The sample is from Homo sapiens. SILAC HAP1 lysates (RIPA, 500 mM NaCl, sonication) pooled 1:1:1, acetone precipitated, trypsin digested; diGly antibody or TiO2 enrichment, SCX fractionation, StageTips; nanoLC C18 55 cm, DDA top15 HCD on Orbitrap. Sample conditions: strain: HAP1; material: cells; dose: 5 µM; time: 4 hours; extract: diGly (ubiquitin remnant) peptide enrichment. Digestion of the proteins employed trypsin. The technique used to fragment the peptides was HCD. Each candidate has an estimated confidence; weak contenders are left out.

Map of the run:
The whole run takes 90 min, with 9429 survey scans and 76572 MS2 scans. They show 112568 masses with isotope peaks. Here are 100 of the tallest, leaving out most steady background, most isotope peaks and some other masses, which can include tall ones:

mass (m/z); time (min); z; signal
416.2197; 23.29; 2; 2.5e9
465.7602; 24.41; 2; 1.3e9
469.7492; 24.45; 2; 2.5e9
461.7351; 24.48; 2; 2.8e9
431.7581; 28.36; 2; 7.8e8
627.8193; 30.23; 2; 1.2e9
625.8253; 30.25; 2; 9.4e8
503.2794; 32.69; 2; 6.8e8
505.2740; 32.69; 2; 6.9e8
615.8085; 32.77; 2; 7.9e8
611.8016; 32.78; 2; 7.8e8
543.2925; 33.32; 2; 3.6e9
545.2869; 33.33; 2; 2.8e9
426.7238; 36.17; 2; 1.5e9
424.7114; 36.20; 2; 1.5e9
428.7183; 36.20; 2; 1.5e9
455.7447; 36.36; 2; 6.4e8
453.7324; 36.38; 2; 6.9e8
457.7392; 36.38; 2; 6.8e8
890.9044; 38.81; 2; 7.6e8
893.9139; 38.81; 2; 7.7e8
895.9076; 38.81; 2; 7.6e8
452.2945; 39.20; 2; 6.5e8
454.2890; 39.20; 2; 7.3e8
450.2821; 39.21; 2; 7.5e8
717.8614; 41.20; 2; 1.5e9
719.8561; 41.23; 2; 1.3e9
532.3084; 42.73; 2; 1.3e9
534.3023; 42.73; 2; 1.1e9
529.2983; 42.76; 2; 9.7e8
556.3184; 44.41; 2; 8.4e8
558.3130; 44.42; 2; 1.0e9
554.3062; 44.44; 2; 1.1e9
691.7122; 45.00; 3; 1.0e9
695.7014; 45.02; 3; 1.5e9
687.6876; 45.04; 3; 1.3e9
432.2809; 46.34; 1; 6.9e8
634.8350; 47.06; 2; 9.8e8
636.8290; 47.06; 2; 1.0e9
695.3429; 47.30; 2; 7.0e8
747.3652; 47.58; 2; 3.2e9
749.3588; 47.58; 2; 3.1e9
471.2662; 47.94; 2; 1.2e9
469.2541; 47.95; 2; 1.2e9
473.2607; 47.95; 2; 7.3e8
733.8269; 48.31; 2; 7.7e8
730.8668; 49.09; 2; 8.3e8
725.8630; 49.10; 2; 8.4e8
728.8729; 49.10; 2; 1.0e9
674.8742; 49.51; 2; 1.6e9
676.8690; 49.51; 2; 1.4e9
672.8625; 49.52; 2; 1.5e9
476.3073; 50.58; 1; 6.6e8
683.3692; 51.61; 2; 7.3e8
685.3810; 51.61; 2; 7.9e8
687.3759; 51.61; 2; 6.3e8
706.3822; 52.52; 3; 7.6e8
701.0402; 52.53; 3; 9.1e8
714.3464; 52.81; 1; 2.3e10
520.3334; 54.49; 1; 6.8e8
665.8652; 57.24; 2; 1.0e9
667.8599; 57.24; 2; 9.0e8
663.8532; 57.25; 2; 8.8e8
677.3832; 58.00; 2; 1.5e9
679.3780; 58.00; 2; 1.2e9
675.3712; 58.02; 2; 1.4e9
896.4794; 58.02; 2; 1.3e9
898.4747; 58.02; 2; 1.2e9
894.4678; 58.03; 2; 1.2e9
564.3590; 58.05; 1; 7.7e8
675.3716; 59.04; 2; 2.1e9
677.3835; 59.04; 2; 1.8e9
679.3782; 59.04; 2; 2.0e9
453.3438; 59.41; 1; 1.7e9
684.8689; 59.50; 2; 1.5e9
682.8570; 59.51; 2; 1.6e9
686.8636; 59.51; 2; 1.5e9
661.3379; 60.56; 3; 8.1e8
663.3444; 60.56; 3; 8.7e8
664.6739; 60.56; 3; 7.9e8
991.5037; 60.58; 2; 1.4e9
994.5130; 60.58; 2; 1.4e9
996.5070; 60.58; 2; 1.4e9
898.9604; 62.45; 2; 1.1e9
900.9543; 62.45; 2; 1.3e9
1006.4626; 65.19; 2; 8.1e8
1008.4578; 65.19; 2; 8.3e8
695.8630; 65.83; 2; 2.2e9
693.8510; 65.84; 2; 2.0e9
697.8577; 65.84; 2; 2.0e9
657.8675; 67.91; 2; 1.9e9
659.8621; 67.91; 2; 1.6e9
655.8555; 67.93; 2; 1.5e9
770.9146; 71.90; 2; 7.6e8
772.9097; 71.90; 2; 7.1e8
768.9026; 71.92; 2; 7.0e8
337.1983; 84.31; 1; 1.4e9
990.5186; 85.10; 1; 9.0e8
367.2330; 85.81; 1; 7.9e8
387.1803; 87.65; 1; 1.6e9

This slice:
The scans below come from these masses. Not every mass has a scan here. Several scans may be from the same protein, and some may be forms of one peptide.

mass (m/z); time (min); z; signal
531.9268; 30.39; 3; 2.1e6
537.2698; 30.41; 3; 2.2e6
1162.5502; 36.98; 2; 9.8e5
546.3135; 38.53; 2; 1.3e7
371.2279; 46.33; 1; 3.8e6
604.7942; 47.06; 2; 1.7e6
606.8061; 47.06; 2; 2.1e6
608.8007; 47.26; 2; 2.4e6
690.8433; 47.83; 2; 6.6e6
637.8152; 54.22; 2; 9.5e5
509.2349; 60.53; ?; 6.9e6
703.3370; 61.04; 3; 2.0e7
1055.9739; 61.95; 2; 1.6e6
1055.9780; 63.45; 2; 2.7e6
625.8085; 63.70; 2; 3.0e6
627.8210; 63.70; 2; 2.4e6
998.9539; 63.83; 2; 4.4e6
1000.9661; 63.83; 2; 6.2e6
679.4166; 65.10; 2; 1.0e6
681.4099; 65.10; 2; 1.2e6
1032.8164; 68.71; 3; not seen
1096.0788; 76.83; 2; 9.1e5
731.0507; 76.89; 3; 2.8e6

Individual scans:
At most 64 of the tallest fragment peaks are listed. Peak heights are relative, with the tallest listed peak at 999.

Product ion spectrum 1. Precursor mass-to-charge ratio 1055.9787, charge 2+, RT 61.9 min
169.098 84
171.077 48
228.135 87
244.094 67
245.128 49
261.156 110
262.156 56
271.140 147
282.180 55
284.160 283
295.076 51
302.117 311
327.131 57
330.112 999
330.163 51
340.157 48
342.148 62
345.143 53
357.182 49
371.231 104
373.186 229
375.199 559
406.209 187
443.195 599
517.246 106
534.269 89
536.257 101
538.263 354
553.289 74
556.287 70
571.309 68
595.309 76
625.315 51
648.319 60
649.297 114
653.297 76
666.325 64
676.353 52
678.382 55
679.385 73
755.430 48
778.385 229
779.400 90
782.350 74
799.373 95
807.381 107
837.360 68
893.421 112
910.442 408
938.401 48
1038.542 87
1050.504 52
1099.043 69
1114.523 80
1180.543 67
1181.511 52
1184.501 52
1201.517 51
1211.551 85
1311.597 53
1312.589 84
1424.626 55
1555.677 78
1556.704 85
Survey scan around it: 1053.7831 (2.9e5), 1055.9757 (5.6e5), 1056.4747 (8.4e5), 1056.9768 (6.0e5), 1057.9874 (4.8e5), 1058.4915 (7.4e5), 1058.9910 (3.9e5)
Candidate: TC[+125.0477]LLNETGDEPFQYK[+114.0429]N 0.90
Labelled peaks:
169.098 84 ?
171.077 48 ?
228.135 87 internal LN
244.094 67 internal NE
245.128 49 internal PF
261.156 110 ?
262.156 56 ?
271.140 147 ?
282.180 55 ?
284.160 283 ?
295.076 51 ?
302.117 311 a2+
327.131 57 internal NET-H2O
330.112 999 b2+
330.163 51 ?
340.157 48 ?
342.148 62 internal C[+125.0477]L
345.143 53 internal NET
357.182 49 internal LNE
371.231 104 ?
373.186 229 internal PFQ
375.199 559 y2+
406.209 187 internal YK[+114.0429]
443.195 599 b3+
517.246 106 ?
534.269 89 internal QYK[+114.0429]
536.257 101 internal PFQY
538.263 354 y3+
553.289 74 ?
556.287 70 b4+
571.309 68 ?
595.309 76 ?
625.315 51 ?
648.319 60 ?
649.297 114 y4-NH3+
653.297 76 b5-NH3+
666.325 64 y4+
676.353 52 ?
678.382 55 ?
679.385 73 ?
755.430 48 ?
778.385 229 ?
779.400 90 ?
782.350 74 b6-NH3+
799.373 95 b6+
807.381 107 ?
837.360 68 ?
893.421 112 y6-NH3+
910.442 408 y6+
938.401 48 ?
1038.542 87 ?
1050.504 52 ?
1099.043 69 ?
1114.523 80 ?
1180.543 67 ?
1181.511 52 ?
1184.501 52 b10-NH3+
1201.517 51 b10+
1211.551 85 y9+
1311.597 53 ?
1312.589 84 y10+
1424.626 55 y11-NH3+
1555.677 78 y12+
1556.704 85 ?

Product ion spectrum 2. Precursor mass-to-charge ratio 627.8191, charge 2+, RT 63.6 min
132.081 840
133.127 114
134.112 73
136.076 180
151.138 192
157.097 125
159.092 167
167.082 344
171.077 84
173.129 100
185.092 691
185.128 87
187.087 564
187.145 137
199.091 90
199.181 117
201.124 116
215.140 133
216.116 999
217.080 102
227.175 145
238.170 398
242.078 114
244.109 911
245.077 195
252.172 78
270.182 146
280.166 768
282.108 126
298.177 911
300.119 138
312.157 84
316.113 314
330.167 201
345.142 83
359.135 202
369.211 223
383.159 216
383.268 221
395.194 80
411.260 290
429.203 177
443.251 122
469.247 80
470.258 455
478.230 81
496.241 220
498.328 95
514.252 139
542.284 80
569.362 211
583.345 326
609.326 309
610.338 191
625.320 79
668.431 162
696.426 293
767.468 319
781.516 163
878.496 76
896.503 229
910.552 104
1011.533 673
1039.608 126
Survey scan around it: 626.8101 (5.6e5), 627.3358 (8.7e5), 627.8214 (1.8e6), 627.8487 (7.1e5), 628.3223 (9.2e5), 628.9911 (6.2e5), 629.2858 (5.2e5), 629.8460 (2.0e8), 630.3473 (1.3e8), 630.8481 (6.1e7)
Candidate: GWDEALLTMSK(+4.03) 0.99
Labelled peaks:
132.081 840 ?
133.127 114 y1-H2O+
134.112 73 y1-NH3+
136.076 180 ?
151.138 192 y1+
157.097 125 ?
159.092 167 immonium W
167.082 344 ?
171.077 84 ?
173.129 100 ?
185.092 691 ?
185.128 87 ?
187.087 564 ?
187.145 137 ?
199.091 90 ?
199.181 117 ?
201.124 116 ?
215.140 133 ?
216.116 999 a2+
217.080 102 ?
227.175 145 ?
238.170 398 y2+
242.078 114 ?
244.109 911 b2+
245.077 195 ?
252.172 78 ?
270.182 146 ?
280.166 768 ?
282.108 126 ?
298.177 911 ?
300.119 138 ?
312.157 84 ?
316.113 314 internal DEA
330.167 201 ?
345.142 83 ?
359.135 202 b3+
369.211 223 y3+
383.159 216 ?
383.268 221 ?
395.194 80 ?
411.260 290 ?
429.203 177 ?
443.251 122 ?
469.247 80 ?
470.258 455 y4+
478.230 81 ?
496.241 220 ?
498.328 95 ?
514.252 139 ?
542.284 80 ?
569.362 211 ?
583.345 326 y5+
609.326 309 ?
610.338 191 ?
625.320 79 ?
668.431 162 ?
696.426 293 y6+
767.468 319 y7+
781.516 163 ?
878.496 76 y8-H2O+
896.503 229 y8+
910.552 104 ?
1011.533 673 y9+
1039.608 126 ?

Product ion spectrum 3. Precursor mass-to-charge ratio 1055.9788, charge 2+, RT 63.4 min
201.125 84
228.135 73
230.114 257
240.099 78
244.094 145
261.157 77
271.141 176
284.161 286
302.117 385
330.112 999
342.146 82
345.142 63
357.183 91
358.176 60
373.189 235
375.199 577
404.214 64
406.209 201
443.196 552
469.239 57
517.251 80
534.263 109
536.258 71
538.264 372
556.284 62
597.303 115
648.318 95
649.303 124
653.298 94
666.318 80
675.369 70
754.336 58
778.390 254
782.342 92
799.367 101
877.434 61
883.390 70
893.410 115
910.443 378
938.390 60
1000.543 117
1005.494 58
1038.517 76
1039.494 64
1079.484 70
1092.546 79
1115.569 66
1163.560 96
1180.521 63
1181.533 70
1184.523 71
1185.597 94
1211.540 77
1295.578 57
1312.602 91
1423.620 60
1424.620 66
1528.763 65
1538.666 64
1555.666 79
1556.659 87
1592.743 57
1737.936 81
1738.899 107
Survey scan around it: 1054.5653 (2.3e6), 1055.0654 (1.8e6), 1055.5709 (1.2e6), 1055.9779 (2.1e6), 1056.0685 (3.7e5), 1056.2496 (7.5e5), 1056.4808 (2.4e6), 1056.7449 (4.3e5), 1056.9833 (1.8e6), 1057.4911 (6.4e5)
The same precursor as scan 1, but 2 min later. Recurring here: scan 1's b4+, b6+, y2+, y3+, y4+, y6+, y9+ and y12+.
Candidate: TC[+125.0477]LLNETGDEPFQYK[+114.0429]N 0.90
Labelled peaks:
201.125 84 ?
228.135 73 internal LN
230.114 257 ?
240.099 78 ?
244.094 145 internal NE
261.157 77 ?
271.141 176 ?
284.161 286 ?
302.117 385 a2+
330.112 999 b2+
342.146 82 internal C[+125.0477]L
345.142 63 internal NET
357.183 91 ?
358.176 60 y2-NH3+
373.189 235 internal PFQ
375.199 577 y2+
404.214 64 ?
406.209 201 internal YK[+114.0429]
443.196 552 b3+
469.239 57 ?
517.251 80 ?
534.263 109 ?
536.258 71 ?
538.264 372 y3+
556.284 62 b4+
597.303 115 ?
648.318 95 ?
649.303 124 y4-NH3+
653.298 94 b5-NH3+
666.318 80 y4+
675.369 70 ?
754.336 58 ?
778.390 254 internal PFQYK[+114.0429]
782.342 92 b6-NH3+
799.367 101 b6+
877.434 61 ?
883.390 70 b7-NH3+
893.410 115 y6-NH3+
910.443 378 y6+
938.390 60 ?
1000.543 117 ?
1005.494 58 ?
1038.517 76 ?
1039.494 64 y7+
1079.484 70 ?
1092.546 79 ?
1115.569 66 ?
1163.560 96 ?
1180.521 63 ?
1181.533 70 ?
1184.523 71 ?
1185.597 94 ?
1211.540 77 y9+
1295.578 57 ?
1312.602 91 ?
1423.620 60 y11-H2O+
1424.620 66 y11-H2O+ iso1
1528.763 65 ?
1538.666 64 ?
1555.666 79 y12+
1556.659 87 b13-NH3+
1592.743 57 ?
1737.936 81 ?
1738.899 107 ?

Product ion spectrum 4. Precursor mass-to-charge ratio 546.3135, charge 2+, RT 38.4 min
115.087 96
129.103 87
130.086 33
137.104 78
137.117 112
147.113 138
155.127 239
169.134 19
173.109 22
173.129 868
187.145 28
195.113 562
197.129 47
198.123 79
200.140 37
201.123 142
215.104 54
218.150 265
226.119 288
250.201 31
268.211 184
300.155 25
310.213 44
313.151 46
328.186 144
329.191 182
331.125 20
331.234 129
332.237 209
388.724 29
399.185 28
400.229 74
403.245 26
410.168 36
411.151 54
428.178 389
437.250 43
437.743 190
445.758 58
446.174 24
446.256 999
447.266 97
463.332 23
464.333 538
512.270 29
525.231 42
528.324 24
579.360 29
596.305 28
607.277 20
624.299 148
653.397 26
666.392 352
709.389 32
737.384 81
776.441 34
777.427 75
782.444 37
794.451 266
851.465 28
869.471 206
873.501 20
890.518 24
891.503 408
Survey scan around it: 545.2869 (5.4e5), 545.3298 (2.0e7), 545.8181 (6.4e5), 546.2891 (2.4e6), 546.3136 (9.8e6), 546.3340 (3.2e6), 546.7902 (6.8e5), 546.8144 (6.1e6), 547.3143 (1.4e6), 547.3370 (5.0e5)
Candidate: SLPQSDPVLK(+8.01) 0.99
Labelled peaks:
115.087 96 ?
129.103 87 ?
130.086 33 ?
137.104 78 ?
137.117 112 y1-H2O+
147.113 138 ?
155.127 239 y1+
169.134 19 internal PV-CO
173.109 22 ?
173.129 868 a2+
187.145 28 ?
195.113 562 ?
197.129 47 internal PV
198.123 79 internal PQ-CO
200.140 37 ?
201.123 142 b2+
215.104 54 ?
218.150 265 ?
226.119 288 internal PQ
250.201 31 y2-H2O+
268.211 184 y2+
300.155 25 ?
310.213 44 internal PVL
313.151 46 internal PQS
328.186 144 ?
329.191 182 ?
331.125 20 internal QSD
331.234 129 ?
332.237 209 ?
388.724 29 y7-H2O++
399.185 28 internal SDPV
400.229 74 ?
403.245 26 ?
410.168 36 ?
411.151 54 ?
428.178 389 internal PQSD
437.250 43 y8-H2O++
437.743 190 y8-NH3++
445.758 58 ?
446.174 24 ?
446.256 999 y8++
447.266 97 ?
463.332 23 ?
464.333 538 y4+
512.270 29 ?
525.231 42 internal PQSDP
528.324 24 ?
579.360 29 y5+
596.305 28 ?
607.277 20 ?
624.299 148 internal PQSDPV
653.397 26 ?
666.392 352 y6+
709.389 32 ?
737.384 81 ?
776.441 34 y7-H2O+
777.427 75 y7-NH3+
782.444 37 ?
794.451 266 y7+
851.465 28 ?
869.471 206 ?
873.501 20 y8-H2O+
890.518 24 ?
891.503 408 y8+

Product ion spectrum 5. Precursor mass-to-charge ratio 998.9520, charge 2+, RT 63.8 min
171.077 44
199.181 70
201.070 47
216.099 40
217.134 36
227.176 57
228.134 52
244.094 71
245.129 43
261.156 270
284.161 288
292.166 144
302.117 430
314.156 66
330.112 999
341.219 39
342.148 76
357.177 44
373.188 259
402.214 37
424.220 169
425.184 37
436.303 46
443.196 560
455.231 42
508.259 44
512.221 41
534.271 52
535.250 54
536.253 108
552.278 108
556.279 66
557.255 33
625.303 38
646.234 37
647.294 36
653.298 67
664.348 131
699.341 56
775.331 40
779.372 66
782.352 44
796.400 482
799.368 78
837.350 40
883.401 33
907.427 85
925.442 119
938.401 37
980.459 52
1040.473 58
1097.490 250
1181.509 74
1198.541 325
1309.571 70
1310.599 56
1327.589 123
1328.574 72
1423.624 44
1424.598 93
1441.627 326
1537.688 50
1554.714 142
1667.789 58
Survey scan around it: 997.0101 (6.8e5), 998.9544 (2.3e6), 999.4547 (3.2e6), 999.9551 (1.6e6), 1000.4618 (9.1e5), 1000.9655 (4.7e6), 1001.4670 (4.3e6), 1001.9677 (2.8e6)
Relative to scan 1, the neutral mass is about 114.05 Da lighter. Shared peaks include scan 1's b2+, b3+, b4+ and b6+. Moved by the same mass: scan 1's y3+ to 424.220, y4+ to 552.278, y6+ to 796.400, y9+ to 1097.490, y10+ to 1198.541.
Candidate: TC[+125.0477]LLNETGDEPFQYKN 0.90
Labelled peaks:
171.077 44 ?
199.181 70 internal LL-CO
201.070 47 ?
216.099 40 internal NE-CO
217.134 36 internal PF-CO
227.176 57 internal LL
228.134 52 internal LN
244.094 71 internal NE
245.129 43 internal PF
261.156 270 y2+
284.161 288 ?
292.166 144 internal YK
302.117 430 a2+
314.156 66 internal C[+125.0477]L-CO
330.112 999 b2+
341.219 39 internal LLN
342.148 76 internal C[+125.0477]L
357.177 44 internal LNE
373.188 259 internal PFQ
402.214 37 ?
424.220 169 y3+
425.184 37 b3-H2O+
436.303 46 ?
443.196 560 b3+
455.231 42 internal C[+125.0477]LL
508.259 44 ?
512.221 41 y8-NH3++
534.271 52 y4-H2O+
535.250 54 y4-NH3+
536.253 108 internal PFQY
552.278 108 y4+
556.279 66 b4+
557.255 33 ?
625.303 38 ?
646.234 37 ?
647.294 36 ?
653.298 67 b5-NH3+
664.348 131 internal PFQYK
699.341 56 y5+
775.331 40 ?
779.372 66 y6-NH3+
782.352 44 ?
796.400 482 y6+
799.368 78 b6+
837.350 40 ?
883.401 33 ?
907.427 85 y7-H2O+
925.442 119 y7+
938.401 37 ?
980.459 52 ?
1040.473 58 y8+
1097.490 250 y9+
1181.509 74 y10-NH3+
1198.541 325 y10+
1309.571 70 y11-H2O+
1310.599 56 ?
1327.589 123 y11+
1328.574 72 ?
1423.624 44 y12-H2O+
1424.598 93 y12-NH3+
1441.627 326 y12+
1537.688 50 y13-NH3+
1554.714 142 y13+
1667.789 58 y14+

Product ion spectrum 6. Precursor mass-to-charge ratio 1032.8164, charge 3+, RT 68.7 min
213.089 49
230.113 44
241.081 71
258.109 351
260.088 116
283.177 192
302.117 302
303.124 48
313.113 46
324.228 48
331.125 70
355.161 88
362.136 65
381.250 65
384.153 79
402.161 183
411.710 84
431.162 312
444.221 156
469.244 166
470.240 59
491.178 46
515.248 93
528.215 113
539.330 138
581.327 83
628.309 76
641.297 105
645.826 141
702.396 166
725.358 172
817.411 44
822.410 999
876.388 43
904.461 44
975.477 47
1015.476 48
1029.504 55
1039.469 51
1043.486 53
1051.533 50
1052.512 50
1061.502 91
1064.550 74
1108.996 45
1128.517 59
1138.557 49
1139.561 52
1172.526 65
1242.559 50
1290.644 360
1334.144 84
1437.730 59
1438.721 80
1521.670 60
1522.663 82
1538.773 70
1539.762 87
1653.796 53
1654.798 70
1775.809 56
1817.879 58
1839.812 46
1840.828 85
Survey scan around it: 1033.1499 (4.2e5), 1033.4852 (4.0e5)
Candidate: (+42.01)-MQEPLLGAEGPDYDTFPEK(+114.04)PPPSPGDR 0.99
Labelled peaks:
213.089 49 internal PD
230.113 44 internal QE-CO
241.081 71 ?
258.109 351 internal QE
260.088 116 ?
283.177 192 ?
302.117 302 b2+
303.124 48 ?
313.113 46 ?
324.228 48 internal PLL
331.125 70 ?
355.161 88 internal QEP
362.136 65 ?
381.250 65 internal PLLG
384.153 79 ?
402.161 183 ?
411.710 84 y8++
431.162 312 b3+
444.221 156 y4+
469.244 166 internal PEK(+114.04)
470.240 59 ?
491.178 46 internal PDYD
515.248 93 ?
528.215 113 b4+
539.330 138 ?
581.327 83 internal PLLGAE
628.309 76 y6+
641.297 105 b5+
645.826 141 y11++
702.396 166 ?
725.358 172 y7+
817.411 44 ?
822.410 999 y8+
876.388 43 ?
904.461 44 ?
975.477 47 ?
1015.476 48 ?
1029.504 55 ?
1039.469 51 ?
1043.486 53 y18++
1051.533 50 ?
1052.512 50 ?
1061.502 91 ?
1064.550 74 y9+
1108.996 45 ?
1128.517 59 ?
1138.557 49 ?
1139.561 52 ?
1172.526 65 ?
1242.559 50 ?
1290.644 360 y11+
1334.144 84 ?
1437.730 59 y12+
1438.721 80 ?
1521.670 60 ?
1522.663 82 ?
1538.773 70 y13+
1539.762 87 ?
1653.796 53 y14+
1654.798 70 y14+ iso1
1775.809 56 ?
1817.879 58 ?
1839.812 46 ?
1840.828 85 ?

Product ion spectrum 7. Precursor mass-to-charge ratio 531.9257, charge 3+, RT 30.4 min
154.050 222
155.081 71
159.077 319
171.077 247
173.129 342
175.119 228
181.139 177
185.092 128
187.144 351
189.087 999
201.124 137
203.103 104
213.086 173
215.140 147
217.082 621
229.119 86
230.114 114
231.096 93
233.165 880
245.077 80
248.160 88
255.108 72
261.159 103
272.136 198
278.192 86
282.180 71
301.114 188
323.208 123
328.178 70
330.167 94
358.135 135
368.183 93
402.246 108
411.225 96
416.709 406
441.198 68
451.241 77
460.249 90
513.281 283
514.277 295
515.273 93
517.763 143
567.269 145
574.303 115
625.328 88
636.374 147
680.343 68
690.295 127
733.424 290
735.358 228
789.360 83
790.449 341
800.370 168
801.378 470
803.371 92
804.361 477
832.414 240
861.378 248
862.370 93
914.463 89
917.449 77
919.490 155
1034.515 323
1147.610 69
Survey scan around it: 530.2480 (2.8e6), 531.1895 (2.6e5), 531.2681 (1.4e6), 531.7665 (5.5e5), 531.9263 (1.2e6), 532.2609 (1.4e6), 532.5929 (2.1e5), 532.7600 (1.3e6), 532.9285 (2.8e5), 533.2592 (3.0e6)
Candidate: SEETLDEGPPKYTK 0.99
Labelled peaks:
154.050 222 ?
155.081 71 ?
159.077 319 ?
171.077 247 ?
173.129 342 ?
175.119 228 ?
181.139 177 ?
185.092 128 ?
187.144 351 ?
189.087 999 a2+
201.124 137 ?
203.103 104 ?
213.086 173 ?
215.140 147 ?
217.082 621 b2+
229.119 86 ?
230.114 114 ?
231.096 93 ?
233.165 880 ?
245.077 80 ?
248.160 88 y2+
255.108 72 ?
261.159 103 y4-H2O++
272.136 198 ?
278.192 86 ?
282.180 71 ?
301.114 188 ?
323.208 123 internal PPK
328.178 70 ?
330.167 94 internal TLD
358.135 135 ?
368.183 93 ?
402.246 108 ?
411.225 96 y3+
416.709 406 ?
441.198 68 ?
451.241 77 y8-H2O++
460.249 90 y8++
513.281 283 ?
514.277 295 ?
515.273 93 ?
517.763 143 y9++
567.269 145 ?
574.303 115 y10++
625.328 88 ?
636.374 147 y5+
680.343 68 y12-H2O++
690.295 127 ?
733.424 290 y6+
735.358 228 ?
789.360 83 ?
790.449 341 y7+
800.370 168 ?
801.378 470 ?
803.371 92 ?
804.361 477 ?
832.414 240 ?
861.378 248 ?
862.370 93 ?
914.463 89 ?
917.449 77 ?
919.490 155 y8+
1034.515 323 y9+
1147.610 69 y10+

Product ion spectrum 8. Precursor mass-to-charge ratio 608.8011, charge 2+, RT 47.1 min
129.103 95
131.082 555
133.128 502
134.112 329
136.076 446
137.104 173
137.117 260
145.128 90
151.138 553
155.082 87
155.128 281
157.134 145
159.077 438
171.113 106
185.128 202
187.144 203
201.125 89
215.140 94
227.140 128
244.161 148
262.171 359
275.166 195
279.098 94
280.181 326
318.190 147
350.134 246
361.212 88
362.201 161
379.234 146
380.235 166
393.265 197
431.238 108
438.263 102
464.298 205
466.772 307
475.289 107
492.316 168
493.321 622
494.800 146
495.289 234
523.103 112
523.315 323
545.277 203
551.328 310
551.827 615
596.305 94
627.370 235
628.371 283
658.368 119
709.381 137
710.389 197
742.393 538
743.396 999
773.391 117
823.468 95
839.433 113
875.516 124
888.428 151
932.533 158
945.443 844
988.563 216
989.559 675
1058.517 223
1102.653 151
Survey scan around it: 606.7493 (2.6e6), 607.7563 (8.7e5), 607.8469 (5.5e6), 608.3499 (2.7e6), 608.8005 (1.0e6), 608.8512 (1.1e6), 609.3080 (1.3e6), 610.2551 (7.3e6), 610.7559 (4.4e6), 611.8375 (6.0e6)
Candidate: SALGDDINFEK(+8.01) 0.99
Labelled peaks:
129.103 95 ?
131.082 555 a2+
133.128 502 ?
134.112 329 ?
136.076 446 ?
137.104 173 ?
137.117 260 y1-H2O+
145.128 90 ?
151.138 553 ?
155.082 87 ?
155.128 281 y1+
157.134 145 ?
159.077 438 b2+
171.113 106 ?
185.128 202 ?
187.144 203 ?
201.125 89 ?
215.140 94 ?
227.140 128 ?
244.161 148 a3+
262.171 359 ?
275.166 195 ?
279.098 94 ?
280.181 326 ?
318.190 147 ?
350.134 246 ?
361.212 88 ?
362.201 161 ?
379.234 146 ?
380.235 166 ?
393.265 197 ?
431.238 108 y3+
438.263 102 ?
464.298 205 ?
466.772 307 ?
475.289 107 ?
492.316 168 ?
493.321 622 ?
494.800 146 ?
495.289 234 ?
523.103 112 ?
523.315 323 ?
545.277 203 y4+
551.328 310 ?
551.827 615 ?
596.305 94 ?
627.370 235 ?
628.371 283 ?
658.368 119 y5+
709.381 137 ?
710.389 197 ?
742.393 538 ?
743.396 999 ?
773.391 117 y6+
823.468 95 ?
839.433 113 ?
875.516 124 ?
888.428 151 y7+
932.533 158 ?
945.443 844 y8+
988.563 216 ?
989.559 675 ?
1058.517 223 y9+
1102.653 151 ?

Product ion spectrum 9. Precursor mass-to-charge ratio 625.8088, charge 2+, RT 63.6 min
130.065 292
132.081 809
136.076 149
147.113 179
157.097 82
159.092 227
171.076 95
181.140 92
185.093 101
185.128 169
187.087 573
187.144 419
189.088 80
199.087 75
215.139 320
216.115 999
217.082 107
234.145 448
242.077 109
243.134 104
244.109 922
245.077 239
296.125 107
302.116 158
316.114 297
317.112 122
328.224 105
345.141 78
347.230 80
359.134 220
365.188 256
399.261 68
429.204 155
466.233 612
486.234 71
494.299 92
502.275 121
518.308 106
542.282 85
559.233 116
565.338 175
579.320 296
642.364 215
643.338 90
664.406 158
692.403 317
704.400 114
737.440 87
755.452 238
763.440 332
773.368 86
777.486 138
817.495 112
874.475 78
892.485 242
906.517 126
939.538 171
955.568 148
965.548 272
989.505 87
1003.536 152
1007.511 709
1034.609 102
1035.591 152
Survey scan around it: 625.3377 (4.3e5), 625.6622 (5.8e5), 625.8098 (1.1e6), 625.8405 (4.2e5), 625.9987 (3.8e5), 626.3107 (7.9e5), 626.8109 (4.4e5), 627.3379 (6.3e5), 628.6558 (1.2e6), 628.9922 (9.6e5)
Compared with scan 2, the neutral mass is about 4.02 Da lighter. The peaks in common include scan 2's b2+ and b3+. Shifted by that mass: scan 2's y1+ to 147.113, y2+ to 234.145, y3+ to 365.188, y4+ to 466.233, y5+ to 579.320.
Candidate: GWDEALLTMSK 0.99
Labelled peaks:
130.065 292 ?
132.081 809 ?
136.076 149 ?
147.113 179 y1+
157.097 82 ?
159.092 227 immonium W
171.076 95 ?
181.140 92 ?
185.093 101 ?
185.128 169 internal AL
187.087 573 ?
187.144 419 internal LT-CO
189.088 80 ?
199.087 75 ?
215.139 320 internal LT
216.115 999 a2+
217.082 107 internal DE-CO
234.145 448 y2+
242.077 109 ?
243.134 104 ?
244.109 922 b2+
245.077 239 internal DE
296.125 107 ?
302.116 158 internal WD
316.114 297 internal DEA
317.112 122 ?
328.224 105 internal LLT
345.141 78 ?
347.230 80 ?
359.134 220 b3+
365.188 256 y3+
399.261 68 internal ALLT
429.204 155 ?
466.233 612 y4+
486.234 71 ?
494.299 92 ?
502.275 121 ?
518.308 106 ?
542.282 85 ?
559.233 116 ?
565.338 175 ?
579.320 296 y5+
642.364 215 ?
643.338 90 ?
664.406 158 ?
692.403 317 y6+
704.400 114 ?
737.440 87 ?
755.452 238 ?
763.440 332 y7+
773.368 86 ?
777.486 138 ?
817.495 112 ?
874.475 78 y8-H2O+
892.485 242 y8+
906.517 126 ?
939.538 171 ?
955.568 148 ?
965.548 272 ?
989.505 87 y9-H2O+
1003.536 152 ?
1007.511 709 y9+
1034.609 102 ?
1035.591 152 ?

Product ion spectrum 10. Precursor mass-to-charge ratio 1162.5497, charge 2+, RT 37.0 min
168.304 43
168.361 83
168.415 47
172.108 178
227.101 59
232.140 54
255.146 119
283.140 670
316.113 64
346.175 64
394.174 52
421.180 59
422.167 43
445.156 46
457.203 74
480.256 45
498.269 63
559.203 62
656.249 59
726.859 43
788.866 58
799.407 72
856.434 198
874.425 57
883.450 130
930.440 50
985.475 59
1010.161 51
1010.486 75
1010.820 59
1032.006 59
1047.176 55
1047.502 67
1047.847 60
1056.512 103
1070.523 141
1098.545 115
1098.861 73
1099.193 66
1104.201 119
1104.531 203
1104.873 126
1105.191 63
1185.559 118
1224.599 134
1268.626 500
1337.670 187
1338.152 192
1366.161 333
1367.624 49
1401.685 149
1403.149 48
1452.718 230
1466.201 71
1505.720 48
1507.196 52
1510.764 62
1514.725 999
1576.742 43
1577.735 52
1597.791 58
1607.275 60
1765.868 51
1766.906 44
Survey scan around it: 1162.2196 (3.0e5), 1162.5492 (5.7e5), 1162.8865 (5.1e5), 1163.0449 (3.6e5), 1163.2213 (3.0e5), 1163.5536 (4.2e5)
Candidate: (+42.01)-SGEENPASK(+114.04)PTPVQDVQGDGR 0.90
Labelled peaks:
168.304 43 ?
168.361 83 ?
168.415 47 ?
172.108 178 ?
227.101 59 ?
232.140 54 y2+
255.146 119 ?
283.140 670 ?
316.113 64 b3+
346.175 64 ?
394.174 52 ?
421.180 59 ?
422.167 43 ?
445.156 46 b4+
457.203 74 ?
480.256 45 ?
498.269 63 ?
559.203 62 b5+
656.249 59 b6+
726.859 43 ?
788.866 58 ?
799.407 72 y14++
856.434 198 ?
874.425 57 y16-H2O++
883.450 130 y16++
930.440 50 ?
985.475 59 ?
1010.161 51 ?
1010.486 75 ?
1010.820 59 ?
1032.006 59 ?
1047.176 55 ?
1047.502 67 ?
1047.847 60 ?
1056.512 103 ?
1070.523 141 y10+
1098.545 115 ?
1098.861 73 ?
1099.193 66 ?
1104.201 119 ?
1104.531 203 ?
1104.873 126 ?
1105.191 63 ?
1185.559 118 ?
1224.599 134 ?
1268.626 500 y12+
1337.670 187 ?
1338.152 192 ?
1366.161 333 ?
1367.624 49 ?
1401.685 149 ?
1403.149 48 ?
1452.718 230 ?
1466.201 71 ?
1505.720 48 ?
1507.196 52 ?
1510.764 62 y13+
1514.725 999 ?
1576.742 43 ?
1577.735 52 ?
1597.791 58 y14+
1607.275 60 ?
1765.868 51 y16+
1766.906 44 ?

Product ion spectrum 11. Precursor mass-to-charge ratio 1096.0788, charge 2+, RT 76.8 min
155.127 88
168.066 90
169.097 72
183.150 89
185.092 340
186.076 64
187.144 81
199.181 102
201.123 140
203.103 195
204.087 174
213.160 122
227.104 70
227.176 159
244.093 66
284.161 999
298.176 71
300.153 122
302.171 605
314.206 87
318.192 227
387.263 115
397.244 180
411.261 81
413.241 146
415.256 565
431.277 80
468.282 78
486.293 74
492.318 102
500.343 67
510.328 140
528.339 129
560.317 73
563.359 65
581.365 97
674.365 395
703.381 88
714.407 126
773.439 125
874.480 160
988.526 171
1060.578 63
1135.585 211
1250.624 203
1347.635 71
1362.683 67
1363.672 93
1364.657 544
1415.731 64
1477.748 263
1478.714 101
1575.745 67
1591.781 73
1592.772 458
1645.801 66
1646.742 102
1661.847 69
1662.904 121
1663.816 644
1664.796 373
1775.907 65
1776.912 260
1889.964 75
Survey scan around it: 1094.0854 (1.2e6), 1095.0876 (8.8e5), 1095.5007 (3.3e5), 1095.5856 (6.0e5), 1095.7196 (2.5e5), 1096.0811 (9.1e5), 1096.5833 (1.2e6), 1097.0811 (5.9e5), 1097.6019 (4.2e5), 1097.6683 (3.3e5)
Candidate: TTVLLADINDFNTVNEIYK(+8.01) 0.99
Labelled peaks:
155.127 88 y1+
168.066 90 ?
169.097 72 ?
183.150 89 ?
185.092 340 b2-H2O+
186.076 64 ?
187.144 81 ?
199.181 102 internal LL-CO
201.123 140 internal TV
203.103 195 b2+
204.087 174 ?
213.160 122 internal VL
227.104 70 ?
227.176 159 internal LL
244.093 66 internal NE
284.161 999 b3-H2O+
298.176 71 ?
300.153 122 ?
302.171 605 b3+
314.206 87 internal TVL
318.192 227 y2+
387.263 115 a4+
397.244 180 b4-H2O+
411.261 81 ?
413.241 146 internal LLAD
415.256 565 b4+
431.277 80 y3+
468.282 78 ?
486.293 74 ?
492.318 102 ?
500.343 67 a5+
510.328 140 b5-H2O+
528.339 129 b5+
560.317 73 y4+
563.359 65 ?
581.365 97 b6-H2O+
674.365 395 y5+
703.381 88 ?
714.407 126 b7+
773.439 125 y6+
874.480 160 y7+
988.526 171 y8+
1060.578 63 ?
1135.585 211 y9+
1250.624 203 y10+
1347.635 71 y11-NH3+
1362.683 67 ?
1363.672 93 ?
1364.657 544 y11+
1415.731 64 ?
1477.748 263 y12+
1478.714 101 ?
1575.745 67 y13-NH3+
1591.781 73 ?
1592.772 458 y13+
1645.801 66 y14-H2O+
1646.742 102 ?
1661.847 69 ?
1662.904 121 ?
1663.816 644 y14+
1664.796 373 ?
1775.907 65 ?
1776.912 260 y15+
1889.964 75 y16+

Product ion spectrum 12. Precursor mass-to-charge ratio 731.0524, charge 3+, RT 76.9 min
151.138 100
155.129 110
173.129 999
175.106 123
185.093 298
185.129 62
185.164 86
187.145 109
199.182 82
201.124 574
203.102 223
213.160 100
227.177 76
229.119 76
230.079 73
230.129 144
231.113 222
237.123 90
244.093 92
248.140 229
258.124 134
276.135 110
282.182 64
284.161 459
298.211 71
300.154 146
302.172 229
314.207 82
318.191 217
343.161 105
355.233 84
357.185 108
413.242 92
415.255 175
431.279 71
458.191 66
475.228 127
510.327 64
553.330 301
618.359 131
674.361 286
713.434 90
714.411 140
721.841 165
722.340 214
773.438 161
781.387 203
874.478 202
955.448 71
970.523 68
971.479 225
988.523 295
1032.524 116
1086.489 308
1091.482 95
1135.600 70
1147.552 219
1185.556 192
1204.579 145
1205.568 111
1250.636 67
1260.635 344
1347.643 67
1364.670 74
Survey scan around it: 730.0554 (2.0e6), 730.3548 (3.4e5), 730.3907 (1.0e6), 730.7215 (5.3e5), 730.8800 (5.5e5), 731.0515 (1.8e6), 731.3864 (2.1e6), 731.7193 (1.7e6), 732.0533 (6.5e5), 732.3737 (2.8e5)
Same neutral mass as scan 11, at another charge and at about the same time. Shared peaks include scan 11's y3+, y5+, y6+, y7+, y8+, y9+, y10+ and y11+.
Candidate: TTVLLADINDFNTVNEIYK(+8.01) 0.99
Labelled peaks:
151.138 100 ?
155.129 110 y1+
173.129 999 ?
175.106 123 a2+
185.093 298 b2-H2O+
185.129 62 ?
185.164 86 ?
187.145 109 ?
199.182 82 ?
201.124 574 ?
203.102 223 b2+
213.160 100 ?
227.177 76 ?
229.119 76 ?
230.079 73 ?
230.129 144 ?
231.113 222 ?
237.123 90 ?
244.093 92 ?
248.140 229 ?
258.124 134 ?
276.135 110 ?
282.182 64 ?
284.161 459 b3-H2O+
298.211 71 ?
300.154 146 ?
302.172 229 b3+
314.207 82 internal TVL
318.191 217 y2+
343.161 105 internal DIN
355.233 84 ?
357.185 108 ?
413.242 92 internal LLAD
415.255 175 b4+
431.279 71 y3+
458.191 66 internal DIND
475.228 127 ?
510.327 64 b5-H2O+
553.330 301 ?
618.359 131 ?
674.361 286 y5+
713.434 90 ?
714.411 140 b7+
721.841 165 ?
722.340 214 ?
773.438 161 y6+
781.387 203 ?
874.478 202 y7+
955.448 71 ?
970.523 68 y8-H2O+
971.479 225 y8-NH3+
988.523 295 y8+
1032.524 116 ?
1086.489 308 ?
1091.482 95 ?
1135.600 70 y9+
1147.552 219 ?
1185.556 192 ?
1204.579 145 ?
1205.568 111 ?
1250.636 67 y10+
1260.635 344 ?
1347.643 67 y11-NH3+
1364.670 74 y11+

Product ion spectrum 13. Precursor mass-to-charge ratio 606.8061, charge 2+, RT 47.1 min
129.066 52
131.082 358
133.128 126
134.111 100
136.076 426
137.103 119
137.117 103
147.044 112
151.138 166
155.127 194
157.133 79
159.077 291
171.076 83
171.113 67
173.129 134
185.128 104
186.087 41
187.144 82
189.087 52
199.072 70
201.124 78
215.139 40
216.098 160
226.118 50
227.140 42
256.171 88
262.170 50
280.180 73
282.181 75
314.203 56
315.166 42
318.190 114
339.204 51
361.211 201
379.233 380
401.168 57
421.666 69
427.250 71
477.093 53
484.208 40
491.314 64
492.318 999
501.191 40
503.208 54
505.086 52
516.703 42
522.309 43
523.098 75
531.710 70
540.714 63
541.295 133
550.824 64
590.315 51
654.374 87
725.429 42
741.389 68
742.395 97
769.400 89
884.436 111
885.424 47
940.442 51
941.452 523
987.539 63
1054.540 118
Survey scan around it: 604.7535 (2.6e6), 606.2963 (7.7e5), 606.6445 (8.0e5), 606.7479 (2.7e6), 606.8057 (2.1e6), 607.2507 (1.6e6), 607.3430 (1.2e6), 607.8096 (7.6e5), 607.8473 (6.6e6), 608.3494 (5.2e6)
Compared with scan 8, the neutral mass is about 3.99 Da lighter. The peaks in common include scan 8's b2+. Shifted by that mass: that scan's y1+ to 151.138, y3+ to 427.250, y4+ to 541.295, y5+ to 654.374, y6+ to 769.400.
Candidate: SALGDDINFEK(+4.03) 0.99
Labelled peaks:
129.066 52 ?
131.082 358 a2+
133.128 126 y1-H2O+
134.111 100 y1-NH3+
136.076 426 ?
137.103 119 ?
137.117 103 ?
147.044 112 ?
151.138 166 y1+
155.127 194 ?
157.133 79 ?
159.077 291 b2+
171.076 83 ?
171.113 67 ?
173.129 134 ?
185.128 104 ?
186.087 41 ?
187.144 82 ?
189.087 52 ?
199.072 70 ?
201.124 78 ?
215.139 40 ?
216.098 160 ?
226.118 50 ?
227.140 42 ?
256.171 88 ?
262.170 50 y2-H2O+
280.180 73 y2+
282.181 75 ?
314.203 56 ?
315.166 42 ?
318.190 114 ?
339.204 51 ?
361.211 201 ?
379.233 380 ?
401.168 57 internal LGDD
421.666 69 ?
427.250 71 y3+
477.093 53 ?
484.208 40 ?
491.314 64 ?
492.318 999 ?
501.191 40 ?
503.208 54 ?
505.086 52 ?
516.703 42 ?
522.309 43 ?
523.098 75 ?
531.710 70 ?
540.714 63 ?
541.295 133 y4+
550.824 64 ?
590.315 51 ?
654.374 87 y5+
725.429 42 ?
741.389 68 ?
742.395 97 ?
769.400 89 y6+
884.436 111 y7+
885.424 47 ?
940.442 51 ?
941.452 523 y8+
987.539 63 ?
1054.540 118 y9+

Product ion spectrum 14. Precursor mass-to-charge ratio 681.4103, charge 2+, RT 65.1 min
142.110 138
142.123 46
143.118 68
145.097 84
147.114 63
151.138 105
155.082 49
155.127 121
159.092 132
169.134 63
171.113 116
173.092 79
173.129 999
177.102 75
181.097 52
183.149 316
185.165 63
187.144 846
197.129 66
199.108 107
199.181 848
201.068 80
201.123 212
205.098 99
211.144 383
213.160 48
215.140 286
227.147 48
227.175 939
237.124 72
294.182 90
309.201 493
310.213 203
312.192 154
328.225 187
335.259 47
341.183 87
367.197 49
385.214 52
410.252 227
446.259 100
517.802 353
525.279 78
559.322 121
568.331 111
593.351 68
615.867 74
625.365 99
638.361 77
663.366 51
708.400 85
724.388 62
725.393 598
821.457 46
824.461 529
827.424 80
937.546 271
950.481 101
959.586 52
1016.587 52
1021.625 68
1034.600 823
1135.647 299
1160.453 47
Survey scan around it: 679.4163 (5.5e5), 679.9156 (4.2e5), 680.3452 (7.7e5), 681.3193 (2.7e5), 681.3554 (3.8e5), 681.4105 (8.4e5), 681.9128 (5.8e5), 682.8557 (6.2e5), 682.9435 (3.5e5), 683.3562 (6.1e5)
Candidate: ILTPLVSLDTPGK(+8.01) 0.99
Labelled peaks:
142.110 138 ?
142.123 46 ?
143.118 68 ?
145.097 84 ?
147.114 63 ?
151.138 105 ?
155.082 49 internal PG
155.127 121 y1+
159.092 132 ?
169.134 63 ?
171.113 116 internal TP-CO
173.092 79 ?
173.129 999 internal SL-CO
177.102 75 ?
181.097 52 internal TP-H2O
183.149 316 internal PL-CO
185.165 63 internal LV-CO
187.144 846 internal LT-CO
197.129 66 internal LT-H2O
199.108 107 internal TP
199.181 848 a2+
201.068 80 ?
201.123 212 internal SL
205.098 99 ?
211.144 383 internal PL
213.160 48 internal LV
215.140 286 internal LT
227.147 48 ?
227.175 939 b2+
237.124 72 ?
294.182 90 internal LTP-H2O
309.201 493 y3+
310.213 203 b3-H2O+
312.192 154 internal LTP
328.225 187 b3+
335.259 47 ?
341.183 87 ?
367.197 49 ?
385.214 52 ?
410.252 227 y4+
446.259 100 ?
517.802 353 y10++
525.279 78 y5+
559.322 121 y11-H2O++
568.331 111 y11++
593.351 68 ?
615.867 74 y12-H2O++
625.365 99 ?
638.361 77 y6+
663.366 51 ?
708.400 85 ?
724.388 62 ?
725.393 598 y7+
821.457 46 ?
824.461 529 y8+
827.424 80 ?
937.546 271 y9+
950.481 101 ?
959.586 52 ?
1016.587 52 y10-H2O+
1021.625 68 ?
1034.600 823 y10+
1135.647 299 y11+
1160.453 47 ?

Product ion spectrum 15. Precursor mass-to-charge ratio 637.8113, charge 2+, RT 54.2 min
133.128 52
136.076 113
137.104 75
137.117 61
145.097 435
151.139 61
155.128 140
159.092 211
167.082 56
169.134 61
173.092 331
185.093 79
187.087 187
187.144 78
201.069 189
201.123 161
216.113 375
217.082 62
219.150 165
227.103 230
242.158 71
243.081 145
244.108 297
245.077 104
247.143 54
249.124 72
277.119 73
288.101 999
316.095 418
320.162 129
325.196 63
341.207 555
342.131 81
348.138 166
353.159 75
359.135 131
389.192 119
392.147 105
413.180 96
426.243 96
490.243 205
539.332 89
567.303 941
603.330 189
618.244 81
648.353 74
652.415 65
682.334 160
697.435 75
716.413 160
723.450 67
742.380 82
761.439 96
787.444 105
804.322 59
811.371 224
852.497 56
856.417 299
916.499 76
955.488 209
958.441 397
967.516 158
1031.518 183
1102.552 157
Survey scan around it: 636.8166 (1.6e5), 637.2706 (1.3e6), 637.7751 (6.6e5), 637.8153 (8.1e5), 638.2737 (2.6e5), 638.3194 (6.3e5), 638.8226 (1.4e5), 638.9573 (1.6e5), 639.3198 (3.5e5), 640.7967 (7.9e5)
Compared with scan 9, this peptide measures about 24.00 Da heavier. Recurring here: scan 9's b2+ and b3+. Shifted by that mass: that scan's y3+ to 389.192, y4+ to 490.243, y5+ to 603.330, y6+ to 716.413, y7+ to 787.444.
Candidate: GWDEALLTM(+15.99)SK(+8.01) 0.99
Labelled peaks:
133.128 52 ?
136.076 113 ?
137.104 75 ?
137.117 61 y1-H2O+
145.097 435 ?
151.139 61 ?
155.128 140 y1+
159.092 211 immonium W
167.082 56 ?
169.134 61 ?
173.092 331 ?
185.093 79 ?
187.087 187 ?
187.144 78 ?
201.069 189 ?
201.123 161 ?
216.113 375 a2+
217.082 62 ?
219.150 165 ?
227.103 230 ?
242.158 71 y2+
243.081 145 ?
244.108 297 b2+
245.077 104 ?
247.143 54 ?
249.124 72 ?
277.119 73 ?
288.101 999 ?
316.095 418 ?
320.162 129 ?
325.196 63 y3-CH4SO+
341.207 555 ?
342.131 81 ?
348.138 166 ?
353.159 75 ?
359.135 131 b3+
389.192 119 y3+
392.147 105 ?
413.180 96 ?
426.243 96 y4-CH4SO+
490.243 205 y4+
539.332 89 y5-CH4SO+
567.303 941 ?
603.330 189 y5+
618.244 81 ?
648.353 74 ?
652.415 65 y6-CH4SO+
682.334 160 ?
697.435 75 ?
716.413 160 y6+
723.450 67 y7-CH4SO+
742.380 82 ?
761.439 96 ?
787.444 105 y7+
804.322 59 ?
811.371 224 ?
852.497 56 y8-CH4SO+
856.417 299 ?
916.499 76 y8+
955.488 209 ?
958.441 397 ?
967.516 158 y9-CH4SO+
1031.518 183 y9+
1102.552 157 ?

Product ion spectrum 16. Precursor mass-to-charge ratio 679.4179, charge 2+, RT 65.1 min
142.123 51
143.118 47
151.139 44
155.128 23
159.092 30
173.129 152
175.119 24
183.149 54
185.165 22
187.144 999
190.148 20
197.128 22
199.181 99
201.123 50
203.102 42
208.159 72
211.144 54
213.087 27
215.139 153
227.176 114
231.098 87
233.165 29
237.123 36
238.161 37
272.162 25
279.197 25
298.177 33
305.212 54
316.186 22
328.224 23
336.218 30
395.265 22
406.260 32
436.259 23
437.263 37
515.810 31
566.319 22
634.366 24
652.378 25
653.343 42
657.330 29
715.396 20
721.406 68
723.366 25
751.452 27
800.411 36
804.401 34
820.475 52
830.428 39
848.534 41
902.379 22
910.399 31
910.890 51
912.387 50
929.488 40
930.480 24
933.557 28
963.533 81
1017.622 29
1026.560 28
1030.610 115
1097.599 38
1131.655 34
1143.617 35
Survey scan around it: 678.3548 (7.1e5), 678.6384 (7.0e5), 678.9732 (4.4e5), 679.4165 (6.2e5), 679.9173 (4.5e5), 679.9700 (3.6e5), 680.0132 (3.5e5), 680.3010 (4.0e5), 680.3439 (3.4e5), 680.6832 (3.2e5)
Compared with scan 14, this peptide measures about 3.98 Da lighter. The peaks in common include scan 14's b2+ and b3+. Shifted by that mass: that scan's y1+ to 151.139, y3+ to 305.212, y4+ to 406.260, y6+ to 634.366, y7+ to 721.406.
Candidate: ILTPLVSLDTPGK(+4.03) 0.99
Labelled peaks:
142.123 51 ?
143.118 47 ?
151.139 44 y1+
155.128 23 ?
159.092 30 ?
173.129 152 ?
175.119 24 ?
183.149 54 ?
185.165 22 ?
187.144 999 ?
190.148 20 y2-H2O+
197.128 22 ?
199.181 99 a2+
201.123 50 ?
203.102 42 ?
208.159 72 y2+
211.144 54 ?
213.087 27 ?
215.139 153 ?
227.176 114 b2+
231.098 87 ?
233.165 29 ?
237.123 36 ?
238.161 37 ?
272.162 25 ?
279.197 25 ?
298.177 33 ?
305.212 54 y3+
316.186 22 ?
328.224 23 b3+
336.218 30 ?
395.265 22 ?
406.260 32 y4+
436.259 23 ?
437.263 37 ?
515.810 31 y10++
566.319 22 ?
634.366 24 y6+
652.378 25 ?
653.343 42 ?
657.330 29 ?
715.396 20 ?
721.406 68 y7+
723.366 25 ?
751.452 27 ?
800.411 36 ?
804.401 34 ?
820.475 52 y8+
830.428 39 ?
848.534 41 ?
902.379 22 ?
910.399 31 ?
910.890 51 ?
912.387 50 ?
929.488 40 ?
930.480 24 ?
933.557 28 y9+
963.533 81 ?
1017.622 29 ?
1026.560 28 ?
1030.610 115 y10+
1097.599 38 ?
1131.655 34 y11+
1143.617 35 ?

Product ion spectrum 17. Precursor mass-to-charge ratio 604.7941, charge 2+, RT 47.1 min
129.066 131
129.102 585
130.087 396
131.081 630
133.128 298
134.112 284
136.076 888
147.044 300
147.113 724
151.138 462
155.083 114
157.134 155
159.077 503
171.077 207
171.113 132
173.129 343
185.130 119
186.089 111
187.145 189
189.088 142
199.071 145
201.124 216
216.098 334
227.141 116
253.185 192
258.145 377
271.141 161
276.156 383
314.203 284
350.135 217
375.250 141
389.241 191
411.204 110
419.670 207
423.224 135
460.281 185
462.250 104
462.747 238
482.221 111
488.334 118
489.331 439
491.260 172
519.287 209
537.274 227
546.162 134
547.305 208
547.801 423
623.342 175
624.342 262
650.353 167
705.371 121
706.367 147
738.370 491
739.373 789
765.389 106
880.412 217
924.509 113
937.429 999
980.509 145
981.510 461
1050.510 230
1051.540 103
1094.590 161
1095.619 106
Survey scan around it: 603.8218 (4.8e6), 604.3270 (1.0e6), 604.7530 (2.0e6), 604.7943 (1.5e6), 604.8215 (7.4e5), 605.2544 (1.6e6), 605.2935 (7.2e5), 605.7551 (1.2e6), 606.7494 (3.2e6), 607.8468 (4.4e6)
Compared with scan 13, the neutral mass is about 4.02 Da lighter. Recurring here: that scan's b2+. Moved by the same mass: that scan's y1+ to 147.113, y2+ to 276.156, y3+ to 423.224, y4+ to 537.274, y5+ to 650.353.
Candidate: SALGDDINFEK 0.99
Labelled peaks:
129.066 131 ?
129.102 585 y1-H2O+
130.087 396 y1-NH3+
131.081 630 a2+
133.128 298 ?
134.112 284 ?
136.076 888 ?
147.044 300 ?
147.113 724 y1+
151.138 462 ?
155.083 114 ?
157.134 155 ?
159.077 503 b2+
171.077 207 ?
171.113 132 ?
173.129 343 ?
185.130 119 ?
186.089 111 ?
187.145 189 ?
189.088 142 ?
199.071 145 ?
201.124 216 ?
216.098 334 ?
227.141 116 ?
253.185 192 ?
258.145 377 y2-H2O+
271.141 161 ?
276.156 383 y2+
314.203 284 ?
350.135 217 ?
375.250 141 ?
389.241 191 ?
411.204 110 ?
419.670 207 ?
423.224 135 y3+
460.281 185 ?
462.250 104 ?
462.747 238 ?
482.221 111 ?
488.334 118 ?
489.331 439 ?
491.260 172 ?
519.287 209 ?
537.274 227 y4+
546.162 134 ?
547.305 208 ?
547.801 423 ?
623.342 175 ?
624.342 262 ?
650.353 167 y5+
705.371 121 ?
706.367 147 ?
738.370 491 ?
739.373 789 ?
765.389 106 y6+
880.412 217 y7+
924.509 113 ?
937.429 999 y8+
980.509 145 ?
981.510 461 ?
1050.510 230 y9+
1051.540 103 ?
1094.590 161 ?
1095.619 106 ?

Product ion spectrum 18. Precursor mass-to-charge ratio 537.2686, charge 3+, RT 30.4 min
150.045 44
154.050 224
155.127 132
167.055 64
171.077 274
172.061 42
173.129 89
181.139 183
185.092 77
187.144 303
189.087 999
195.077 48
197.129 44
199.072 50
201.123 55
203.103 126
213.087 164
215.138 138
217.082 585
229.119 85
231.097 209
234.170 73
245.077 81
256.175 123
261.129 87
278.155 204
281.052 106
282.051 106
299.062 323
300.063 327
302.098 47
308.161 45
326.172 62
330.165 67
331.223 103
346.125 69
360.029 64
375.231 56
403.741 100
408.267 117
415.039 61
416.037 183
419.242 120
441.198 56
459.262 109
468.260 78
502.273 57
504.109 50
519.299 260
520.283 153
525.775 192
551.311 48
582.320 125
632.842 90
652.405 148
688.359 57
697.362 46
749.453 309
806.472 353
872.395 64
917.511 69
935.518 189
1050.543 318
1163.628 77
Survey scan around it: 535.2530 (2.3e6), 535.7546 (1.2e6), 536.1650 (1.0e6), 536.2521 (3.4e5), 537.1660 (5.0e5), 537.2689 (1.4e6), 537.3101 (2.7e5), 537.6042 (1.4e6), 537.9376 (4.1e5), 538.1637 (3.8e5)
Against scan 7, the neutral mass is about 16.03 Da heavier. The peaks in common include that scan's b2+. Shifted by that mass, divided by the ion's charge: scan 7's y5+ to 652.405, y6+ to 749.453, y7+ to 806.472, y8+ to 935.518, y8++ to 468.260.
Candidate: SEETLDEGPPK(+8.01)YTK(+8.01) 0.99
Labelled peaks:
150.045 44 ?
154.050 224 ?
155.127 132 y1+
167.055 64 ?
171.077 274 ?
172.061 42 ?
173.129 89 ?
181.139 183 ?
185.092 77 ?
187.144 303 internal TL-CO
189.087 999 a2+
195.077 48 ?
197.129 44 internal TL-H2O
199.072 50 b2-H2O+
201.123 55 internal LD-CO
203.103 126 internal ET-CO
213.087 164 internal ET-H2O
215.138 138 internal TL
217.082 585 b2+
229.119 85 internal LD
231.097 209 internal ET
234.170 73 internal PK(+8.01)
245.077 81 internal DE
256.175 123 y2+
261.129 87 ?
278.155 204 ?
281.052 106 ?
282.051 106 ?
299.062 323 ?
300.063 327 ?
302.098 47 internal DEG
308.161 45 ?
326.172 62 ?
330.165 67 internal TLD
331.223 103 internal PPK(+8.01)
346.125 69 b3+
360.029 64 ?
375.231 56 y6++
403.741 100 y7++
408.267 117 ?
415.039 61 ?
416.037 183 ?
419.242 120 y3+
441.198 56 ?
459.262 109 y8-H2O++
468.260 78 y8++
502.273 57 ?
504.109 50 ?
519.299 260 ?
520.283 153 ?
525.775 192 y9++
551.311 48 ?
582.320 125 y10++
632.842 90 y11++
652.405 148 y5+
688.359 57 y12-H2O++
697.362 46 y12++
749.453 309 y6+
806.472 353 y7+
872.395 64 ?
917.511 69 y8-H2O+
935.518 189 y8+
1050.543 318 y9+
1163.628 77 y10+

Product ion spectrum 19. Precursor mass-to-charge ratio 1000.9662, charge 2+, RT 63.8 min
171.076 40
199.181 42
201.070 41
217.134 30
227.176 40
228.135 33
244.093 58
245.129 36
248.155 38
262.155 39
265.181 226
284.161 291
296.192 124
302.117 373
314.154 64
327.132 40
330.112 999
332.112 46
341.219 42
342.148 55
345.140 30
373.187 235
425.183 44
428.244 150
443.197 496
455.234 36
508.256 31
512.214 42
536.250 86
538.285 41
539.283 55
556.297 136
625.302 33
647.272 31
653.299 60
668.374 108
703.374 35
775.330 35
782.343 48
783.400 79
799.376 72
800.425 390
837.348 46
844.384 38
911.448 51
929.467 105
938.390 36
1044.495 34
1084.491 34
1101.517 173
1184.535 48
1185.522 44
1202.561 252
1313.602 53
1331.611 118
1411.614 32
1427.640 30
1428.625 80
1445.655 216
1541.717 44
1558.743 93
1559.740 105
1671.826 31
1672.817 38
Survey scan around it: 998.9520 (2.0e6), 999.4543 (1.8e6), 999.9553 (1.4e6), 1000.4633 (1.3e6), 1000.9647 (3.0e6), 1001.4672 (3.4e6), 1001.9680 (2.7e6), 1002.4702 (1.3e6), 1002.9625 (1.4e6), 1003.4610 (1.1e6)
Relative to scan 5, this peptide measures about 4.03 Da heavier. Shared peaks include scan 5's b2+, b3+ and b6+. Shifted by that mass: that scan's y2+ to 265.181, y3+ to 428.244, y4+ to 556.297, y5+ to 703.374, y6+ to 800.425.
Candidate: TC[+125.0477]LLNETGDEPFQYK[+4.0251]N 0.90
Labelled peaks:
171.076 40 ?
199.181 42 internal LL-CO
201.070 41 ?
217.134 30 internal PF-CO
227.176 40 internal LL
228.135 33 internal LN
244.093 58 internal NE
245.129 36 internal PF
248.155 38 y2-NH3+
262.155 39 ?
265.181 226 y2+
284.161 291 ?
296.192 124 internal YK[+4.0251]
302.117 373 a2+
314.154 64 internal C[+125.0477]L-CO
327.132 40 internal NET-H2O
330.112 999 b2+
332.112 46 ?
341.219 42 internal LLN
342.148 55 internal C[+125.0477]L
345.140 30 internal NET
373.187 235 internal PFQ
425.183 44 b3-H2O+
428.244 150 y3+
443.197 496 b3+
455.234 36 internal C[+125.0477]LL
508.256 31 ?
512.214 42 ?
536.250 86 internal PFQY
538.285 41 ?
539.283 55 y4-NH3+
556.297 136 y4+
625.302 33 ?
647.272 31 ?
653.299 60 b5-NH3+
668.374 108 internal PFQYK[+4.0251]
703.374 35 y5+
775.330 35 ?
782.343 48 b6-NH3+
783.400 79 y6-NH3+
799.376 72 b6+
800.425 390 y6+
837.348 46 ?
844.384 38 ?
911.448 51 y7-H2O+
929.467 105 y7+
938.390 36 ?
1044.495 34 y8+
1084.491 34 y9-NH3+
1101.517 173 y9+
1184.535 48 ?
1185.522 44 ?
1202.561 252 y10+
1313.602 53 y11-H2O+
1331.611 118 y11+
1411.614 32 ?
1427.640 30 ?
1428.625 80 ?
1445.655 216 y12+
1541.717 44 y13-NH3+
1558.743 93 y13+
1559.740 105 y13+ iso1
1671.826 31 y14+
1672.817 38 y14+ iso1

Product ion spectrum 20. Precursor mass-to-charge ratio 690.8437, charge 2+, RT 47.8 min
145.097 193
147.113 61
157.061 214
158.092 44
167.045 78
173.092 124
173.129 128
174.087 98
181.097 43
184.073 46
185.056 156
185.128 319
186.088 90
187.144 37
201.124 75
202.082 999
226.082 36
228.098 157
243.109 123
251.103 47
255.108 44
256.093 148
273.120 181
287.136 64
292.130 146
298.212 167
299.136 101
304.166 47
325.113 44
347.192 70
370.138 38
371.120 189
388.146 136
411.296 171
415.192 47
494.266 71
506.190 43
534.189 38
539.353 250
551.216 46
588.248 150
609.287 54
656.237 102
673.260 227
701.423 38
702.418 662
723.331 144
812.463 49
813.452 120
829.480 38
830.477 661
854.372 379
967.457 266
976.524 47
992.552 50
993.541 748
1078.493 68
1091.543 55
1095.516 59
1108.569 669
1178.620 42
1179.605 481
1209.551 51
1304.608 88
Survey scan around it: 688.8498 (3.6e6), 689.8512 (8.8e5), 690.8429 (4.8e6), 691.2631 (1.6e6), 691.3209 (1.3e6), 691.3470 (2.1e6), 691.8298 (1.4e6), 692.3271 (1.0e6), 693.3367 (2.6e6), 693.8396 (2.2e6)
Candidate: SNADYQYQLLR(+10.01) 0.99
Labelled peaks:
145.097 193 ?
147.113 61 ?
157.061 214 ?
158.092 44 internal NA-CO
167.045 78 ?
173.092 124 ?
173.129 128 ?
174.087 98 a2+
181.097 43 ?
184.073 46 b2-H2O+
185.056 156 b2-NH3+
185.128 319 y1+
186.088 90 internal NA
187.144 37 ?
201.124 75 ?
202.082 999 b2+
226.082 36 ?
228.098 157 ?
243.109 123 ?
251.103 47 ?
255.108 44 b3-H2O+
256.093 148 b3-NH3+
273.120 181 b3+
287.136 64 ?
292.130 146 internal YQ
298.212 167 y2+
299.136 101 ?
304.166 47 ?
325.113 44 ?
347.192 70 ?
370.138 38 b4-H2O+
371.120 189 b4-NH3+
388.146 136 b4+
411.296 171 y3+
415.192 47 ?
494.266 71 ?
506.190 43 ?
534.189 38 b5-NH3+
539.353 250 y4+
551.216 46 b5+
588.248 150 ?
609.287 54 ?
656.237 102 ?
673.260 227 ?
701.423 38 ?
702.418 662 y5+
723.331 144 ?
812.463 49 ?
813.452 120 y6-NH3+
829.480 38 ?
830.477 661 y6+
854.372 379 ?
967.457 266 ?
976.524 47 ?
992.552 50 ?
993.541 748 y7+
1078.493 68 ?
1091.543 55 y8-NH3+
1095.516 59 ?
1108.569 669 y8+
1178.620 42 ?
1179.605 481 y9+
1209.551 51 ?
1304.608 88 ?

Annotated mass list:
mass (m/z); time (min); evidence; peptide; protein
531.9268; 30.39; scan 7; SEETLDEGPPKYTK; FKBP3
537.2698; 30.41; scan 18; SEETLDEGPPK(+8.01)YTK(+8.01); FKBP3
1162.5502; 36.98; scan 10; (+42.01)-SGEENPASK(+114.04)PTPVQDVQGDGR; PAFAH1B3
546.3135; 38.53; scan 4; SLPQSDPVLK(+8.01); GLOD4
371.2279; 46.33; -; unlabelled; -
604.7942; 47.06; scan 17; SALGDDINFEK; SRFBP1
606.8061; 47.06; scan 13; SALGDDINFEK(+4.03); SRFBP1
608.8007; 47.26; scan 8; SALGDDINFEK(+8.01); SRFBP1
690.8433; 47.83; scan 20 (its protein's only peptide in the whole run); SNADYQYQLLR(+10.01); CNOT7 (rests on one peptide)
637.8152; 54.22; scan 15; GWDEALLTM(+15.99)SK(+8.01); FKBP3
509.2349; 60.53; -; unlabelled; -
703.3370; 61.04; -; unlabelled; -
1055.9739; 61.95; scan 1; TC[+125.0477]LLNETGDEPFQYK[+114.0429]N; GLUL
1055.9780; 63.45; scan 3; TC[+125.0477]LLNETGDEPFQYK[+114.0429]N; GLUL
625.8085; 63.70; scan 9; GWDEALLTMSK; FKBP3
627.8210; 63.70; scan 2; GWDEALLTMSK(+4.03); FKBP3
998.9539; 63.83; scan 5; TC[+125.0477]LLNETGDEPFQYKN; GLUL
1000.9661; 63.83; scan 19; TC[+125.0477]LLNETGDEPFQYK[+4.0251]N; GLUL
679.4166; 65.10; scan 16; ILTPLVSLDTPGK(+4.03); GLOD4
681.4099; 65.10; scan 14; ILTPLVSLDTPGK(+8.01); GLOD4
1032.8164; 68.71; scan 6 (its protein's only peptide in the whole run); (+42.01)-MQEPLLGAEGPDYDTFPEK(+114.04)PPPSPGDR; SLC2A6 (rests on one peptide)
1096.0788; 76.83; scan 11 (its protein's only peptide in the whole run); TTVLLADINDFNTVNEIYK(+8.01); RIDA (rests on one peptide)
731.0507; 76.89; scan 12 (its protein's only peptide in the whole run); TTVLLADINDFNTVNEIYK(+8.01); RIDA (rests on one peptide)

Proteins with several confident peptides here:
- Scans 2, 7, 9, 15 and 18: 2 peptides of Peptidyl-prolyl cis-trans isomerase FKBP3 (FKBP3, Q00688). These scans cover residues 100-113 and 174-184 of its 224 residues.
- Scans 4, 14 and 16: 2 peptides of Glyoxalase domain-containing protein 4 (GLOD4, Q9HC38). These scans cover residues 146-155 and 240-252 of its 313 residues.